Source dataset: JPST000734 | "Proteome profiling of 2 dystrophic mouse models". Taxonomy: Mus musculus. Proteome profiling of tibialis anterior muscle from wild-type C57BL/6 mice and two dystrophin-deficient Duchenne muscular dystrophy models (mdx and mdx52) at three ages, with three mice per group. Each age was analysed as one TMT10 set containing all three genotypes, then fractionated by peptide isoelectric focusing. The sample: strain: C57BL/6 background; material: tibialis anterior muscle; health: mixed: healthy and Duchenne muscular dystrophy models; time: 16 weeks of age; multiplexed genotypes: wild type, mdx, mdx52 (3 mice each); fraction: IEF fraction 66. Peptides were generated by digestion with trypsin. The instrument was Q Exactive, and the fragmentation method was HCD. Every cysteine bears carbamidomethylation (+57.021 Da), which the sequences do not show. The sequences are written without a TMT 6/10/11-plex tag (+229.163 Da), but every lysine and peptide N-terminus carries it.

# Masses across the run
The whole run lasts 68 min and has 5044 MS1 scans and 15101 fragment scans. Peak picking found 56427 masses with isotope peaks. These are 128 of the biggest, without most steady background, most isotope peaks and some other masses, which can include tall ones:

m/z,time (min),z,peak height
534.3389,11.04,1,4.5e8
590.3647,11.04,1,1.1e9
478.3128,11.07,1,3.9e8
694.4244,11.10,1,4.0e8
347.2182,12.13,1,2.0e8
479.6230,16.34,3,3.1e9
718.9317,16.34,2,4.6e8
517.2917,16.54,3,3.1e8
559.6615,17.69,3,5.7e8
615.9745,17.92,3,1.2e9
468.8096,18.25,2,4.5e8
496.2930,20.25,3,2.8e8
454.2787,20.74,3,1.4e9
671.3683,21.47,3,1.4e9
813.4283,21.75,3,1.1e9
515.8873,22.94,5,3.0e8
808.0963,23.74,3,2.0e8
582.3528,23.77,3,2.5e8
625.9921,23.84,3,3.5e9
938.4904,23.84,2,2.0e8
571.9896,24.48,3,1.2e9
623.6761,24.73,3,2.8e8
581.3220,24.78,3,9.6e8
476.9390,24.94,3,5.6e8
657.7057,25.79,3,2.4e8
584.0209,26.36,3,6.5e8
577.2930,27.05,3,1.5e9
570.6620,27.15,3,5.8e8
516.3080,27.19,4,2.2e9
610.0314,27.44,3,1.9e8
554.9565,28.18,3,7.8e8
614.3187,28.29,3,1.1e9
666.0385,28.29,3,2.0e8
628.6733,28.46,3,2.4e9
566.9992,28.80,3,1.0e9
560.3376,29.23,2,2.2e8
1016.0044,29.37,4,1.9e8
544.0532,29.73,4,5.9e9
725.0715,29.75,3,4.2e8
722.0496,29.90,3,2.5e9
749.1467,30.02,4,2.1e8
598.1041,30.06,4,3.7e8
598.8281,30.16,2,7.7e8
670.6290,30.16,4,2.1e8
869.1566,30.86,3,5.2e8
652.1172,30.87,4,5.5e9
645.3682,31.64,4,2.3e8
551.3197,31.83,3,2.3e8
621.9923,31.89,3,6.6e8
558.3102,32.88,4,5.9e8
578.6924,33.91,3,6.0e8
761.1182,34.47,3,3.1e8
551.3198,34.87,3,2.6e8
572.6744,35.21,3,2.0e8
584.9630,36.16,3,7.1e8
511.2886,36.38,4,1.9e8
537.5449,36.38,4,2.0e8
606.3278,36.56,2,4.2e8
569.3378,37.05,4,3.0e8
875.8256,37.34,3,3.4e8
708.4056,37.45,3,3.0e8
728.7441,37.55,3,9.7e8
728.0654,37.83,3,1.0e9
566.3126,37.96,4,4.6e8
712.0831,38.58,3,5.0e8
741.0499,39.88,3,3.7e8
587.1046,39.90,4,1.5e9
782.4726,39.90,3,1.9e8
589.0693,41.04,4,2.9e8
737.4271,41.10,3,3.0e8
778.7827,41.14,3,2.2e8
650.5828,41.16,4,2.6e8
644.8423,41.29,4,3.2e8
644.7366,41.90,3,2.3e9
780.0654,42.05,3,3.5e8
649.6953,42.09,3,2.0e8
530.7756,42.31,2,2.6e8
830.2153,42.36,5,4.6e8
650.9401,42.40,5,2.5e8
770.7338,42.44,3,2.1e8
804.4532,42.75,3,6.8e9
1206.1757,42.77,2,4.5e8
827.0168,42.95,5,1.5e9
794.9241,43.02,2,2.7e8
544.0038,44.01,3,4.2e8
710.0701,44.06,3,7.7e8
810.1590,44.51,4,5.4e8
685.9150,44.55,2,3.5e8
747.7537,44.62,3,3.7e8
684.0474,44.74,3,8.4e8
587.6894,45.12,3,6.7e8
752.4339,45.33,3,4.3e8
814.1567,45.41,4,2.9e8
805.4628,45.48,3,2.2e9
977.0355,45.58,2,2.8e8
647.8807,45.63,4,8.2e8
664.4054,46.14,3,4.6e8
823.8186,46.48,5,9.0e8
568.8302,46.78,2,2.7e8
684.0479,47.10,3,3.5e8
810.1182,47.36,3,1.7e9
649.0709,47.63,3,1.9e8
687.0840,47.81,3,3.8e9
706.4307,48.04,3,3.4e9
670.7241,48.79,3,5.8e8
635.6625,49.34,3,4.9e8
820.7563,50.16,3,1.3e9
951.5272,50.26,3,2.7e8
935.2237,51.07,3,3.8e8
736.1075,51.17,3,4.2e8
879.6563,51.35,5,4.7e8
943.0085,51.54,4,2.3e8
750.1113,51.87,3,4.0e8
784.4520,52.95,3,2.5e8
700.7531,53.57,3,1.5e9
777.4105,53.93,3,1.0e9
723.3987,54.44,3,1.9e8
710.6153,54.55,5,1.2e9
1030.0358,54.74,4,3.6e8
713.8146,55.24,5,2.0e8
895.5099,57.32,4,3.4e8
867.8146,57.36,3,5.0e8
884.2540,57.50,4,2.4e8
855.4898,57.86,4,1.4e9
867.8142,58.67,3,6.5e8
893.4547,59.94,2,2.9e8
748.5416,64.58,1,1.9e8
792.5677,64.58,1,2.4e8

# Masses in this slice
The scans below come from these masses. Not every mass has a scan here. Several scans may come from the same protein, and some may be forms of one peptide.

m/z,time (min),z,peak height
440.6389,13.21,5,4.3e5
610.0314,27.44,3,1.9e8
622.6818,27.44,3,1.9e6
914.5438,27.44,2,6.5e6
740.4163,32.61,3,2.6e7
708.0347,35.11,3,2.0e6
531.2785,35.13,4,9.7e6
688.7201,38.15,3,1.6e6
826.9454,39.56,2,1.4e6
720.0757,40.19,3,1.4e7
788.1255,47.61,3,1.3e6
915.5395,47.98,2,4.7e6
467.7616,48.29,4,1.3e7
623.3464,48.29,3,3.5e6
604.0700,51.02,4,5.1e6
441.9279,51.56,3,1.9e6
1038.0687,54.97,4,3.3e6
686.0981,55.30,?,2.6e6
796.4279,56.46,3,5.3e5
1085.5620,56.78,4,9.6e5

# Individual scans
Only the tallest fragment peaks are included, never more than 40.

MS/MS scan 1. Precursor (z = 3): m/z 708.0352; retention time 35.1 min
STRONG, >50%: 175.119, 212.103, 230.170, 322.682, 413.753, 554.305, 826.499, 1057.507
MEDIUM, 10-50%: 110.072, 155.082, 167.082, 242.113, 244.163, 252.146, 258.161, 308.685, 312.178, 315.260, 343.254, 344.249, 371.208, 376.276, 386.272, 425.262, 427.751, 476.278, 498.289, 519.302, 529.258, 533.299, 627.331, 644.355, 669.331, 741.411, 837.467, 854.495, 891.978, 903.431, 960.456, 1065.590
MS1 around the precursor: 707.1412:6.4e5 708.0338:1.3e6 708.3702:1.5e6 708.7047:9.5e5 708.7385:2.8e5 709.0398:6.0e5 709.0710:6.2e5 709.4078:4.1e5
Shortlist:
- REEPLPNPGSFDELHR [99%]
Fragment annotation:
- y1 +R, 175.119
- y2 +H, 312.178
- y3 +L, 425.262
- y4 +E, 554.305
- y5 +D, 669.331
- y7 +SF, 903.431
- y8 +G, 960.456
- y9 +P, 1057.507
- y9 2+, 529.258
- b1 +R, 386.272
- b2 2+ +E, 258.161
- b3 +E, 644.355
- b3 2+, 322.682
- b4 +P, 741.411
- b4 2+, 371.208
- b5 +L, 854.495
- b5 2+, 427.751
- b6 2+ +P, 476.278
- b7 +N, 1065.590
- b7 2+, 533.299
- b2-NH3, 498.289
- b3-NH3, 627.331
- b5-NH3, 837.467
- a5, 826.499
- int. PG, 155.082
- int. PN, 212.103
- int. PGS, 242.113
- imm(H), 110.072
- whole tag, 230.170

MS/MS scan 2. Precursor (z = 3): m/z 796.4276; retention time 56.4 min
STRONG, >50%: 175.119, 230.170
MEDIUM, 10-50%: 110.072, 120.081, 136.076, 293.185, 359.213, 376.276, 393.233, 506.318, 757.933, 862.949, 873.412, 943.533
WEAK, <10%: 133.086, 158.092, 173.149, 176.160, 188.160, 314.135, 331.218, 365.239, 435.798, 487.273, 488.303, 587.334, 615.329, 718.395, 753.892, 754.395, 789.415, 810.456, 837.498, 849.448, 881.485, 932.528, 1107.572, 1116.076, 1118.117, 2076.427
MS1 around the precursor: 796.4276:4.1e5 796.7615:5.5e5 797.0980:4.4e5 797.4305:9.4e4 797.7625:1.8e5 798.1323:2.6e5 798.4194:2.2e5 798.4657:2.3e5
Shortlist:
- EQQE[Methyl]DFKEAFLLFDR [75%]
- EQQED[Methyl]FKEAFLLFDR [15%]
The doubt is over which residue is modified.
Fragment annotation, taking the likeliest candidate:
- y1 +R, 175.119
- y6, 810.456
- y7 +A, 881.485
- y10 2+ +FKE, 757.933
- b1 +E, 359.213
- b2 +Q, 487.273
- b3 +Q, 615.329
- b5 +E[Methyl]D, 873.412
- b8 2+ +FKE, 753.892
- b9 2+ +A, 789.415
- b10 2+ +F, 862.949
- y1-NH3, 158.092
- a1, 331.218
- a3, 587.334
- imm(F), 120.081
- whole tag, 230.170
- b8 2+ 13C, 754.395

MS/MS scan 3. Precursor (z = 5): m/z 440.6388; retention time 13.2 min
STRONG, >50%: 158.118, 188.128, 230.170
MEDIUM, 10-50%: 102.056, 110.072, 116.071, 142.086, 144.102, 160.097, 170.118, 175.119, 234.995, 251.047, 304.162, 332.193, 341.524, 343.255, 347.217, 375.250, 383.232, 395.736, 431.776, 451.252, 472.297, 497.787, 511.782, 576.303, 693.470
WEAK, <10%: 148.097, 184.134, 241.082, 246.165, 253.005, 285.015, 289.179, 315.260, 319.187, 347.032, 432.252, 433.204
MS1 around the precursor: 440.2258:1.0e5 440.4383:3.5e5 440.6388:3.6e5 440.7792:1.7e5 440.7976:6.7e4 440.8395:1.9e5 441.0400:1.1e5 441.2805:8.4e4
Shortlist:
- LEHRQEEEQKEER selected as M+1 [99%]
Fragment annotation:
- y1 +R, 175.119
- y2 +E, 304.162
- y3 +E, 433.204
- y4 2+ +K, 395.736
- b1 +L, 343.255
- b2 +E, 472.297
- b4 2+ +HR, 383.232
- b6 2+ +QE, 511.782
- b6 3+, 341.524
- b7 2+ +E, 576.303
- y5-NH3 2+, 451.252
- a1, 315.260
- imm(E), 102.056
- imm(H), 110.072
- whole tag, 230.170

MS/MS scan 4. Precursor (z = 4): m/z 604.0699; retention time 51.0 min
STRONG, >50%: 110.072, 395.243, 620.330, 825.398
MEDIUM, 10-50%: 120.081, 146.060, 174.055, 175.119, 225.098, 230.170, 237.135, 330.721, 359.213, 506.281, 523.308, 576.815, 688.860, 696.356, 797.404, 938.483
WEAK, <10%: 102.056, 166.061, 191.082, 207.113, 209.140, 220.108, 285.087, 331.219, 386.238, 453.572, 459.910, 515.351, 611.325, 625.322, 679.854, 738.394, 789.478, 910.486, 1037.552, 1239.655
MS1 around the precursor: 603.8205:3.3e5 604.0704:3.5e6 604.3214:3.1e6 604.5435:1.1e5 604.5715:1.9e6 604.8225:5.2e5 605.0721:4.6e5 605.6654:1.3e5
Shortlist:
- EFW[Trp->Kynurenin]EIVHSFTDEQKR [90%]
Fragment annotation:
- y1 +R, 175.119
- y3 2+ +QK, 330.721
- y4 +E, 789.478
- y4 2+, 395.243
- y7 2+ +FTD, 576.815
- y8 +S, 1239.655
- y8 2+, 620.330
- y9 2+ +H, 688.860
- y10 2+ +V, 738.394
- b1 +E, 359.213
- b2 +F, 506.281
- b3 +W[Trp->Kynurenin], 696.356
- b4 +E, 825.398
- b5 +I, 938.483
- b6 +V, 1037.552
- y2-NH3, 515.351
- y4-H2O 2+, 386.238
- y8-H2O 2+, 611.325
- y9-H2O 2+, 679.854
- a1, 331.219
- a4, 797.404
- a5, 910.486
- int. VH-CO, 209.140
- int. HS, 225.098
- int. VH, 237.135
- imm(E), 102.056
- imm(H), 110.072
- imm(F), 120.081
- whole tag, 230.170

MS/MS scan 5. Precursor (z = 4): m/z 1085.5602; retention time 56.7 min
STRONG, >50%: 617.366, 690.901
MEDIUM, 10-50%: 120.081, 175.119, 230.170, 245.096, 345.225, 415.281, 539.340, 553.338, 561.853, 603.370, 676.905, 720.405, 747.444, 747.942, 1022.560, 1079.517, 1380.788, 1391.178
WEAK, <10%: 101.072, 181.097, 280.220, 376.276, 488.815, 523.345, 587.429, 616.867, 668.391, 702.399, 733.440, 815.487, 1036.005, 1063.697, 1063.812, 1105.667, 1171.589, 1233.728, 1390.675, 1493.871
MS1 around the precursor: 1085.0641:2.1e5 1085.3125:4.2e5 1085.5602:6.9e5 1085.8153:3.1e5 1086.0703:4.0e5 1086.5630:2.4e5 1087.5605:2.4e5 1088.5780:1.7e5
Shortlist:
- KIEFEQFLPM[Oxidation]MQAISN[Deamidated]NKDQGGYEDFVEGLR selected as M+1 [90%]
Fragment annotation:
- y1 +R, 175.119
- y3 +GL, 345.225
- y6 +FVE, 720.405
- y16 2+, 1036.005
- y17 2+ +S, 1079.517
- b1 +K, 587.429
- b3 2+ +IE, 415.281
- b4 2+ +F, 488.815
- b5 +E, 1105.667
- b5 2+, 553.338
- b6 +Q, 1233.728
- b6 2+, 617.366
- b7 +F, 1380.788
- b7 2+, 690.901
- b8 +L, 1493.871
- b8 2+, 747.444
- y6-H2O, 702.399
- int. PM[Oxidation], 245.096
- imm(Q), 101.072
- imm(F), 120.081
- whole tag, 230.170
- b8 2+ 13C, 747.942

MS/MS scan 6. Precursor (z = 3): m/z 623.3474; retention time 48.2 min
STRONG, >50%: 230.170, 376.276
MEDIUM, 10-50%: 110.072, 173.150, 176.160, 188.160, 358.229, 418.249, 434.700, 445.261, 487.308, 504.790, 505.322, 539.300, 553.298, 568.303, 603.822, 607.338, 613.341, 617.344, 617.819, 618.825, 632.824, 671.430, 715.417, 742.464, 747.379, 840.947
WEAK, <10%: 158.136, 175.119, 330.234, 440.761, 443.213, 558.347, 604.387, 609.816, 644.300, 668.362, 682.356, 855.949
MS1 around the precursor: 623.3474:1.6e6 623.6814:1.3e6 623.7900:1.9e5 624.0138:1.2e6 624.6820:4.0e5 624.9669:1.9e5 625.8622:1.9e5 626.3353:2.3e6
Shortlist:
- QSILAIQNEVEK with a calcium ion in place of two protons (+37.947 Da) (unlocalised) [90%]
Fragment annotation:
- y1 +K, 376.276
- y2 +E, 505.322
- y3 +V, 604.387
- y5 2+ +NE[Cation:Ca], 443.213
- b1 +Q, 358.229
- b2 +S, 445.261
- b3 +I, 558.347
- b4 +L, 671.430
- b5 +A, 742.464
- y2-H2O, 487.308
- y5-NH3 2+, 434.700
- a1, 330.234
- parent-H2O 3+, 617.344
- whole tag, 230.170

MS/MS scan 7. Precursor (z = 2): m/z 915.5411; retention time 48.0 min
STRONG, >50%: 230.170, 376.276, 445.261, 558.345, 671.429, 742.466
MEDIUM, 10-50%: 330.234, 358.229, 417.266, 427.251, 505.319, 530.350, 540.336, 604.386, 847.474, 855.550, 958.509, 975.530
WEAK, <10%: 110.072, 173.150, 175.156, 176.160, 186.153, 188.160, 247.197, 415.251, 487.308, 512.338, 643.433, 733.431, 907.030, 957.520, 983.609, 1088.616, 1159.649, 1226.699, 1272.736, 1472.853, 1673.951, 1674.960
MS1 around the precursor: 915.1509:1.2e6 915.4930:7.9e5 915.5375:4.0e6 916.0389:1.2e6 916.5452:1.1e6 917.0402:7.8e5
Compared with scan 6, this peptide measures about 37.95 Da lighter. The peaks in common include scan 6's b1, b2, b3, b4, b5, y1, y2 and y3.
Shortlist:
- QSILAIQNEVEK [99%]
Fragment annotation:
- y1 +K, 376.276
- y2 +E, 505.319
- y3 +V, 604.386
- y4 +E, 733.431
- y5 +N, 847.474
- y6 +Q, 975.530
- y7 +I, 1088.616
- y8 +A, 1159.649
- y9 +L, 1272.736
- y11 +SI, 1472.853
- b1 +Q, 358.229
- b2 +S, 445.261
- b3 +I, 558.345
- b4 +L, 671.429
- b5 +A, 742.466
- b6 +I, 855.550
- b7 +Q, 983.609
- b9 +NE, 1226.699
- y2-H2O, 487.308
- y6-H2O, 957.520
- y6-NH3, 958.509
- b2-H2O, 427.251
- b3-H2O, 540.336
- a1, 330.234
- a2, 417.266
- a3, 530.350
- a4, 643.433
- parent-NH3 2+, 907.030
- whole tag, 230.170

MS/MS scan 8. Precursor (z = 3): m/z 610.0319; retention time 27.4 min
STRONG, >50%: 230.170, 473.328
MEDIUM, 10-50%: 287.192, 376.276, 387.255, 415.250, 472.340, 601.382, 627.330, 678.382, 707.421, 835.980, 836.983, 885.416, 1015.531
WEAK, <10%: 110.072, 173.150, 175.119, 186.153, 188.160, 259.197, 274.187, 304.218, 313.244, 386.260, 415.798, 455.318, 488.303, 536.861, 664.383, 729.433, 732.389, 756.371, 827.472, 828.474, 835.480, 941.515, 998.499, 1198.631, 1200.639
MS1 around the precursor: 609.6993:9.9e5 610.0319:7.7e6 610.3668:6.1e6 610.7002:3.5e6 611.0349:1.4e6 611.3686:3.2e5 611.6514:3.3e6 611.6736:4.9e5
Shortlist:
- GQPDEELKPK [99%]
Fragment annotation:
- y1 +K, 376.276
- y2 +P, 473.328
- y3 2+ +K, 415.798
- y4 2+ +L, 472.340
- y5 2+ +E, 536.861
- y6 2+ +E, 601.382
- y8 2+ +PD, 707.421
- b1 +G, 287.192
- b2 +Q, 415.250
- b4 +PD, 627.330
- b5 +E, 756.371
- b6 +E, 885.416
- b7 +L, 998.499
- b8 2+ +K, 678.382
- y2-H2O, 455.318
- a1, 259.197
- a2, 387.255
- int. EELK, 729.433
- int. PDEELK, 941.515
- whole tag, 230.170

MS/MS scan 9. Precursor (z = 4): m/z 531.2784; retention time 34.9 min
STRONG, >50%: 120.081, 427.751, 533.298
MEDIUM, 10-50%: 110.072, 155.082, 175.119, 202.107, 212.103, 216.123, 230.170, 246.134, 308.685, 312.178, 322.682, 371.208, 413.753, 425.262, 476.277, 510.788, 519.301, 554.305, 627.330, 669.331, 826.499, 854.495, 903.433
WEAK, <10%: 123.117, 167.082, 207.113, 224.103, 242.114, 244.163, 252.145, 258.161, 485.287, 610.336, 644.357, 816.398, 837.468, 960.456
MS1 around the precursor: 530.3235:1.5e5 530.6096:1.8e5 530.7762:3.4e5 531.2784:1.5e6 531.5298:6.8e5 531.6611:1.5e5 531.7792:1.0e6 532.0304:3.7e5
Same neutral mass as scan 1, in a different charge state and at about the same time. Shared peaks include scan 1's b7 2+, y1, y2, y3, y4, y5, y7 and y8.
Shortlist:
- REEPLPNPGSFDELHR [99%]
Fragment annotation:
- y1 +R, 175.119
- y2 +H, 312.178
- y3 +L, 425.262
- y4 +E, 554.305
- y5 +D, 669.331
- y6 +F, 816.398
- y7 +S, 903.433
- y8 +G, 960.456
- b2 2+ +RE, 258.161
- b3 +E, 644.357
- b3 2+, 322.682
- b4 2+ +P, 371.208
- b5 +L, 854.495
- b5 2+, 427.751
- b6 2+ +P, 476.277
- b7 2+ +N, 533.298
- b9 2+ +PG, 610.336
- b3-NH3, 627.330
- b5-NH3, 837.468
- a5, 826.499
- int. PG, 155.082
- int. PN, 212.103
- int. PGS-H2O, 224.103
- int. PGS, 242.114
- imm(H), 110.072
- imm(F), 120.081
- whole tag, 230.170

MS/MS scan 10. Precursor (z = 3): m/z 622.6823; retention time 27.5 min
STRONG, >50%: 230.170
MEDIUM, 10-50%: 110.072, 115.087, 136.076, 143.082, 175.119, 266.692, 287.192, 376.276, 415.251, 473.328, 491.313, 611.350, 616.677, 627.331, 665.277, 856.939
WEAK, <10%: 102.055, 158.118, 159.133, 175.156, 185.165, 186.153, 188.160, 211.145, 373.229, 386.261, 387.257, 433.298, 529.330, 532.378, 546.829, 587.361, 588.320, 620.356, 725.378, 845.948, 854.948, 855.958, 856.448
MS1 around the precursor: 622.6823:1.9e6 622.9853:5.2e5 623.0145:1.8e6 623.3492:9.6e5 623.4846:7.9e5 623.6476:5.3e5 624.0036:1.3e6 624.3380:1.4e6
Compared with scan 8, the neutral mass is about 37.95 Da heavier. The peaks in common include scan 8's b1, b2, b4, y1 and y2. Shifted by that mass, divided by the ion's charge: that scan's y6 2+ to 620.356.
Shortlist:
- GQPDEELKPK and a calcium ion in place of two protons (+37.947 Da), position not fixed by the fragments [90%]
Fragment annotation:
- y1 +K, 376.276
- y2 +P, 473.328
- y6 2+, 620.356
- b1 +G, 287.192
- b2 +Q, 415.251
- b4 +PD, 627.331
- y5-H2O 2+, 546.829
- y6-H2O 2+, 611.350
- a2, 387.257
- parent-H2O 3+, 616.677
- imm(E), 102.055
- whole tag, 230.170

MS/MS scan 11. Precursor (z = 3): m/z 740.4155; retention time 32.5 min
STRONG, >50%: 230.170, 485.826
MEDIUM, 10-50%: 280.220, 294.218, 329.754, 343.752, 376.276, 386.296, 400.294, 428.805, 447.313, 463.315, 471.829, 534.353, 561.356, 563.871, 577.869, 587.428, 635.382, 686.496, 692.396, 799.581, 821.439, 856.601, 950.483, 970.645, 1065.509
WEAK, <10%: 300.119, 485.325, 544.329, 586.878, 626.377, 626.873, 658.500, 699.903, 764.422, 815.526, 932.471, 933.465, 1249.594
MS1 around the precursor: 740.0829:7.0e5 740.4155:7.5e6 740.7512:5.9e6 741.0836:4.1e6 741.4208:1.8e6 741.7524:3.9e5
Shortlist:
- KVLGNPSN[Deamidated]EEMNAK [99%]
Fragment annotation:
- y1 +K, 376.276
- y2 +A, 447.313
- y3 +N, 561.356
- y4 +M, 692.396
- y5 +E, 821.439
- y6 +E, 950.483
- y7 +N[Deamidated], 1065.509
- y9 +PS, 1249.594
- b1 +K, 587.428
- b1 2+, 294.218
- b2 +V, 686.496
- b2 2+, 343.752
- b3 +L, 799.581
- b3 2+, 400.294
- b4 +G, 856.601
- b4 2+, 428.805
- b5 +N, 970.645
- b5 2+, 485.826
- b6 2+ +P, 534.353
- b7 2+ +S, 577.869
- b8 2+ +N[Deamidated], 635.382
- b9 2+ +E, 699.903
- b10 2+ +E, 764.422
- y3-NH3, 544.329
- y6-H2O, 932.471
- b8-H2O 2+, 626.377
- b8-NH3 2+, 626.873
- a2, 658.500
- int. PSN[Deamidated], 300.119
- whole tag, 230.170

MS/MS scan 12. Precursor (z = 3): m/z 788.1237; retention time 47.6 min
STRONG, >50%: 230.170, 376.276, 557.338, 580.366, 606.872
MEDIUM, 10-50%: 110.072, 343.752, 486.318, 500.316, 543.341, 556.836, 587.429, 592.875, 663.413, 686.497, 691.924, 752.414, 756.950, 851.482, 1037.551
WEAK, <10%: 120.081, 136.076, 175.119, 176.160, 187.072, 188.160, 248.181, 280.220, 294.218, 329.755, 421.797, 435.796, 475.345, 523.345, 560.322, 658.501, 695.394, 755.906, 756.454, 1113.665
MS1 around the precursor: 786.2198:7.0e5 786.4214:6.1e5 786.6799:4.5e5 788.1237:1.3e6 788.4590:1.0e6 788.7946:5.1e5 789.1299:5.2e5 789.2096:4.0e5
Shortlist:
- KVPSENVLGEVGDGFK [99%]
Fragment annotation:
- y1 +K, 376.276
- y2 +F, 523.345
- y3 +G, 580.366
- y4 +D, 695.394
- y5 +G, 752.414
- y6 +V, 851.482
- y8 +GE, 1037.551
- b1 +K, 587.429
- b1 2+, 294.218
- b2 +V, 686.497
- b2 2+, 343.752
- b4 2+ +PS, 435.796
- b5 2+ +E, 500.316
- b6 +N, 1113.665
- b6 2+, 557.338
- b7 2+ +V, 606.872
- b8 2+ +L, 663.413
- b9 2+ +G, 691.924
- a2, 658.501
- int. GE, 187.072
- imm(F), 120.081
- whole tag, 230.170

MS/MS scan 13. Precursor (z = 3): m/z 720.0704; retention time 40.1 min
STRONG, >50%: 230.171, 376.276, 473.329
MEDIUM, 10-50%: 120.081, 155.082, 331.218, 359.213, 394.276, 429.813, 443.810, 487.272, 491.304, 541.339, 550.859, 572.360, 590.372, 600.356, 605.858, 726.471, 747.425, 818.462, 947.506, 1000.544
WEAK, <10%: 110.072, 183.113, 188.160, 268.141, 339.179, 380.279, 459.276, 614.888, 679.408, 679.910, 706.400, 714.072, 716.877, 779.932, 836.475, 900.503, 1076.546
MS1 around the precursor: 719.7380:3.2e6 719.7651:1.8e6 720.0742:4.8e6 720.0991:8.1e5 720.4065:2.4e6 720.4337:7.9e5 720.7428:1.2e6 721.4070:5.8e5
Shortlist:
- EQLFAEEAGARPGVPK selected as M+1 [35%]
- something else [65%]
Fragment annotation:
- y1 +K, 376.276
- y2 +P, 473.329
- y5 +PGV, 726.471
- y9 2+, 541.339
- y10 2+ +E, 605.858
- b1 +E, 359.213
- b2 +Q, 487.272
- b3 +L, 600.356
- b4 +F, 747.425
- b5 +A, 818.462
- b6 +E, 947.506
- b7 +E, 1076.546
- a1, 331.218
- a2, 459.276
- a3, 572.360
- parent-NH3 3+, 714.072
- int. PG, 155.082
- imm(F), 120.081
- whole tag, 230.171

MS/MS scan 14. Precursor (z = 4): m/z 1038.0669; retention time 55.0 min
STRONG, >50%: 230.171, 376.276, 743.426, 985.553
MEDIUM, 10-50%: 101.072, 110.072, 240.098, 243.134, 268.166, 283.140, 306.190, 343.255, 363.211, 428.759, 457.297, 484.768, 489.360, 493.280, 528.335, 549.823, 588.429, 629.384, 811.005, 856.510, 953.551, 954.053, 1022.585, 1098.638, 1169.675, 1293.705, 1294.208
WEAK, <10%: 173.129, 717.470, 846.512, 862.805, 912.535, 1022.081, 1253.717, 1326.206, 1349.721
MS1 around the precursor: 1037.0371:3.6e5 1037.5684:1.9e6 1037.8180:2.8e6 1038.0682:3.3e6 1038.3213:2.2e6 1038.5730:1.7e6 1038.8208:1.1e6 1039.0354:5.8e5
Shortlist:
- LNATNIELATVQP[Oxidation]GQNFHMFTKEELEEVIK selected as M+2 [60%]
- LNATNIELATVQPGQNFHM[Oxidation]FTKEELEEVIK selected as M+2 [25%]
- something else [15%]
The doubt is over which residue is modified.
Fragment annotation, taking the likeliest candidate:
- y1 +K, 376.276
- y2 +I, 489.360
- y3 +V, 588.429
- y4 +E, 717.470
- y5 +E, 846.512
- b1 +L, 343.255
- b2 +N, 457.297
- b3 +A, 528.335
- b4 +T, 629.384
- b5 +N, 743.426
- b6 +I, 856.510
- b7 +E, 985.553
- b8 +L, 1098.638
- b9 +A, 1169.675
- int. IE, 243.134
- imm(Q), 101.072
- imm(H), 110.072
- whole tag, 230.171

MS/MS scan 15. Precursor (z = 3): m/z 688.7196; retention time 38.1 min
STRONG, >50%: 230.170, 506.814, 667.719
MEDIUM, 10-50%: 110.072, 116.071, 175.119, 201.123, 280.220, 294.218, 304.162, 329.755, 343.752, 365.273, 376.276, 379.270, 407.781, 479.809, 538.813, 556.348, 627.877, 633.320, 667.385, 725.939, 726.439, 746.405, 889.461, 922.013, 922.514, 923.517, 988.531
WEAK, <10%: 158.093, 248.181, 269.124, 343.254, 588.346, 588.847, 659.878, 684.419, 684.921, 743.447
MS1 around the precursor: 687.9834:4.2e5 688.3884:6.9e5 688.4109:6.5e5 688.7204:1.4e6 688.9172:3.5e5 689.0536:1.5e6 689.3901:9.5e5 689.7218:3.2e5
Shortlist:
- KVAGM[Oxidation]DVE[Methyl]LTVEER [90%]
Fragment annotation:
- y1 +R, 175.119
- y2 +E, 304.162
- y5 +TVE, 633.320
- y6 +L, 746.405
- y7 +E[Methyl], 889.461
- y8 +V, 988.531
- b1 2+ +K, 294.218
- b2 2+ +V, 343.752
- b3 2+ +A, 379.270
- b4 2+ +G, 407.781
- b6 2+ +M[Oxidation]D, 538.813
- b7 2+ +V, 588.346
- b8 2+ +E[Methyl], 659.878
- y1-NH3, 158.093
- parent-CH4SO 3+, 667.385
- whole tag, 230.170
- b7 2+ 13C, 588.847
- parent-CH4SO 3+ 13C, 667.719

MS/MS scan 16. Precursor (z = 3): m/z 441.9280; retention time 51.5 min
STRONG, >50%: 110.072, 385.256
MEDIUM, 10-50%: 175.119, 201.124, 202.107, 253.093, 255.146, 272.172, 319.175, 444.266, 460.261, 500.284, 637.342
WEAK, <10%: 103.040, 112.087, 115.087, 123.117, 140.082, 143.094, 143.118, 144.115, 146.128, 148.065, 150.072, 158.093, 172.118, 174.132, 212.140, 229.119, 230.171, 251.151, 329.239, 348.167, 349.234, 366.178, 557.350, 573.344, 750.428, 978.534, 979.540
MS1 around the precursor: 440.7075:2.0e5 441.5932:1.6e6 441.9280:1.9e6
Shortlist:
- ETLIGIYER selected as M+1 [35%]
- something else [65%]
Fragment annotation:
- y1 +R, 175.119
- y5, 637.342
- y5 2+, 319.175
- y6 +I, 750.428
- b2 +ET, 460.261
- b3 +L, 573.344
- y1-NH3, 158.093
- imm(R-NH3), 112.087
- whole tag, 230.171

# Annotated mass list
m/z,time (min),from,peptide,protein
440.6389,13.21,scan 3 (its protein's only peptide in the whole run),LEHRQEEEQKEER selected as M+1,Myom3 (rests on one peptide)
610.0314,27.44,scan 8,GQPDEELKPK,Yars1
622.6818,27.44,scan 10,"GQPDEELKPK and a calcium ion in place of two protons (+37.947 Da), position not fixed by the fragments",Yars1
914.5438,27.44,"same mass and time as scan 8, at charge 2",GQPDEELKPK,Yars1
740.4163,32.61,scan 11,KVLGNPSN[Deamidated]EEMNAK,Myl1
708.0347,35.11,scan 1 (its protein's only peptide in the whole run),REEPLPNPGSFDELHR,Tomm40l (rests on one peptide)
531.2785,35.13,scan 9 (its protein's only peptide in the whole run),REEPLPNPGSFDELHR,Tomm40l (rests on one peptide)
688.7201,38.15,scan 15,KVAGM[Oxidation]DVE[Methyl]LTVEER,Ywhae
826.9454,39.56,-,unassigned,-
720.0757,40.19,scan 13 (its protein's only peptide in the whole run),EQLFAEEAGARPGVPK selected as M+1 (only a guess),"Vwa1, if the peptide is right (rests on one peptide)"
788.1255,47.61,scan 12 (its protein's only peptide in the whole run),KVPSENVLGEVGDGFK,Acadvl (rests on one peptide)
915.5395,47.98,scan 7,QSILAIQNEVEK,Actn2
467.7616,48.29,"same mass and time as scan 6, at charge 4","QSILAIQNEVEK and a calcium ion in place of two protons (+37.947 Da), position not fixed by the fragments",Actn2
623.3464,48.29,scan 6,"QSILAIQNEVEK and a calcium ion in place of two protons (+37.947 Da), position not fixed by the fragments",Actn2
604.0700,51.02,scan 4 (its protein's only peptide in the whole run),EFW[Trp->Kynurenin]EIVHSFTDEQKR,Ube3a (rests on one peptide)
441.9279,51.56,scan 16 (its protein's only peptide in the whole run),ETLIGIYER selected as M+1 (only a guess),"Iqsec1, if the peptide is right (rests on one peptide)"
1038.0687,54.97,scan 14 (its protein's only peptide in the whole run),LNATNIELATVQP[Oxidation]GQNFHMFTKEELEEVIK selected as M+2 (site uncertain),Psma5 (rests on one peptide)
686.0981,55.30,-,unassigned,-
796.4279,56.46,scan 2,EQQE[Methyl]DFKEAFLLFDR (site uncertain),Myl1
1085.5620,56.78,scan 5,KIEFEQFLPM[Oxidation]MQAISN[Deamidated]NKDQGGYEDFVEGLR selected as M+1,Myl1

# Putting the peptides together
- Scans 2, 5 and 11: 3 peptides of Myosin light chain 1/3, skeletal muscle isoform (Myl1, P05977). These scans cover residues 44-58 and 87-131 of its 188 residues.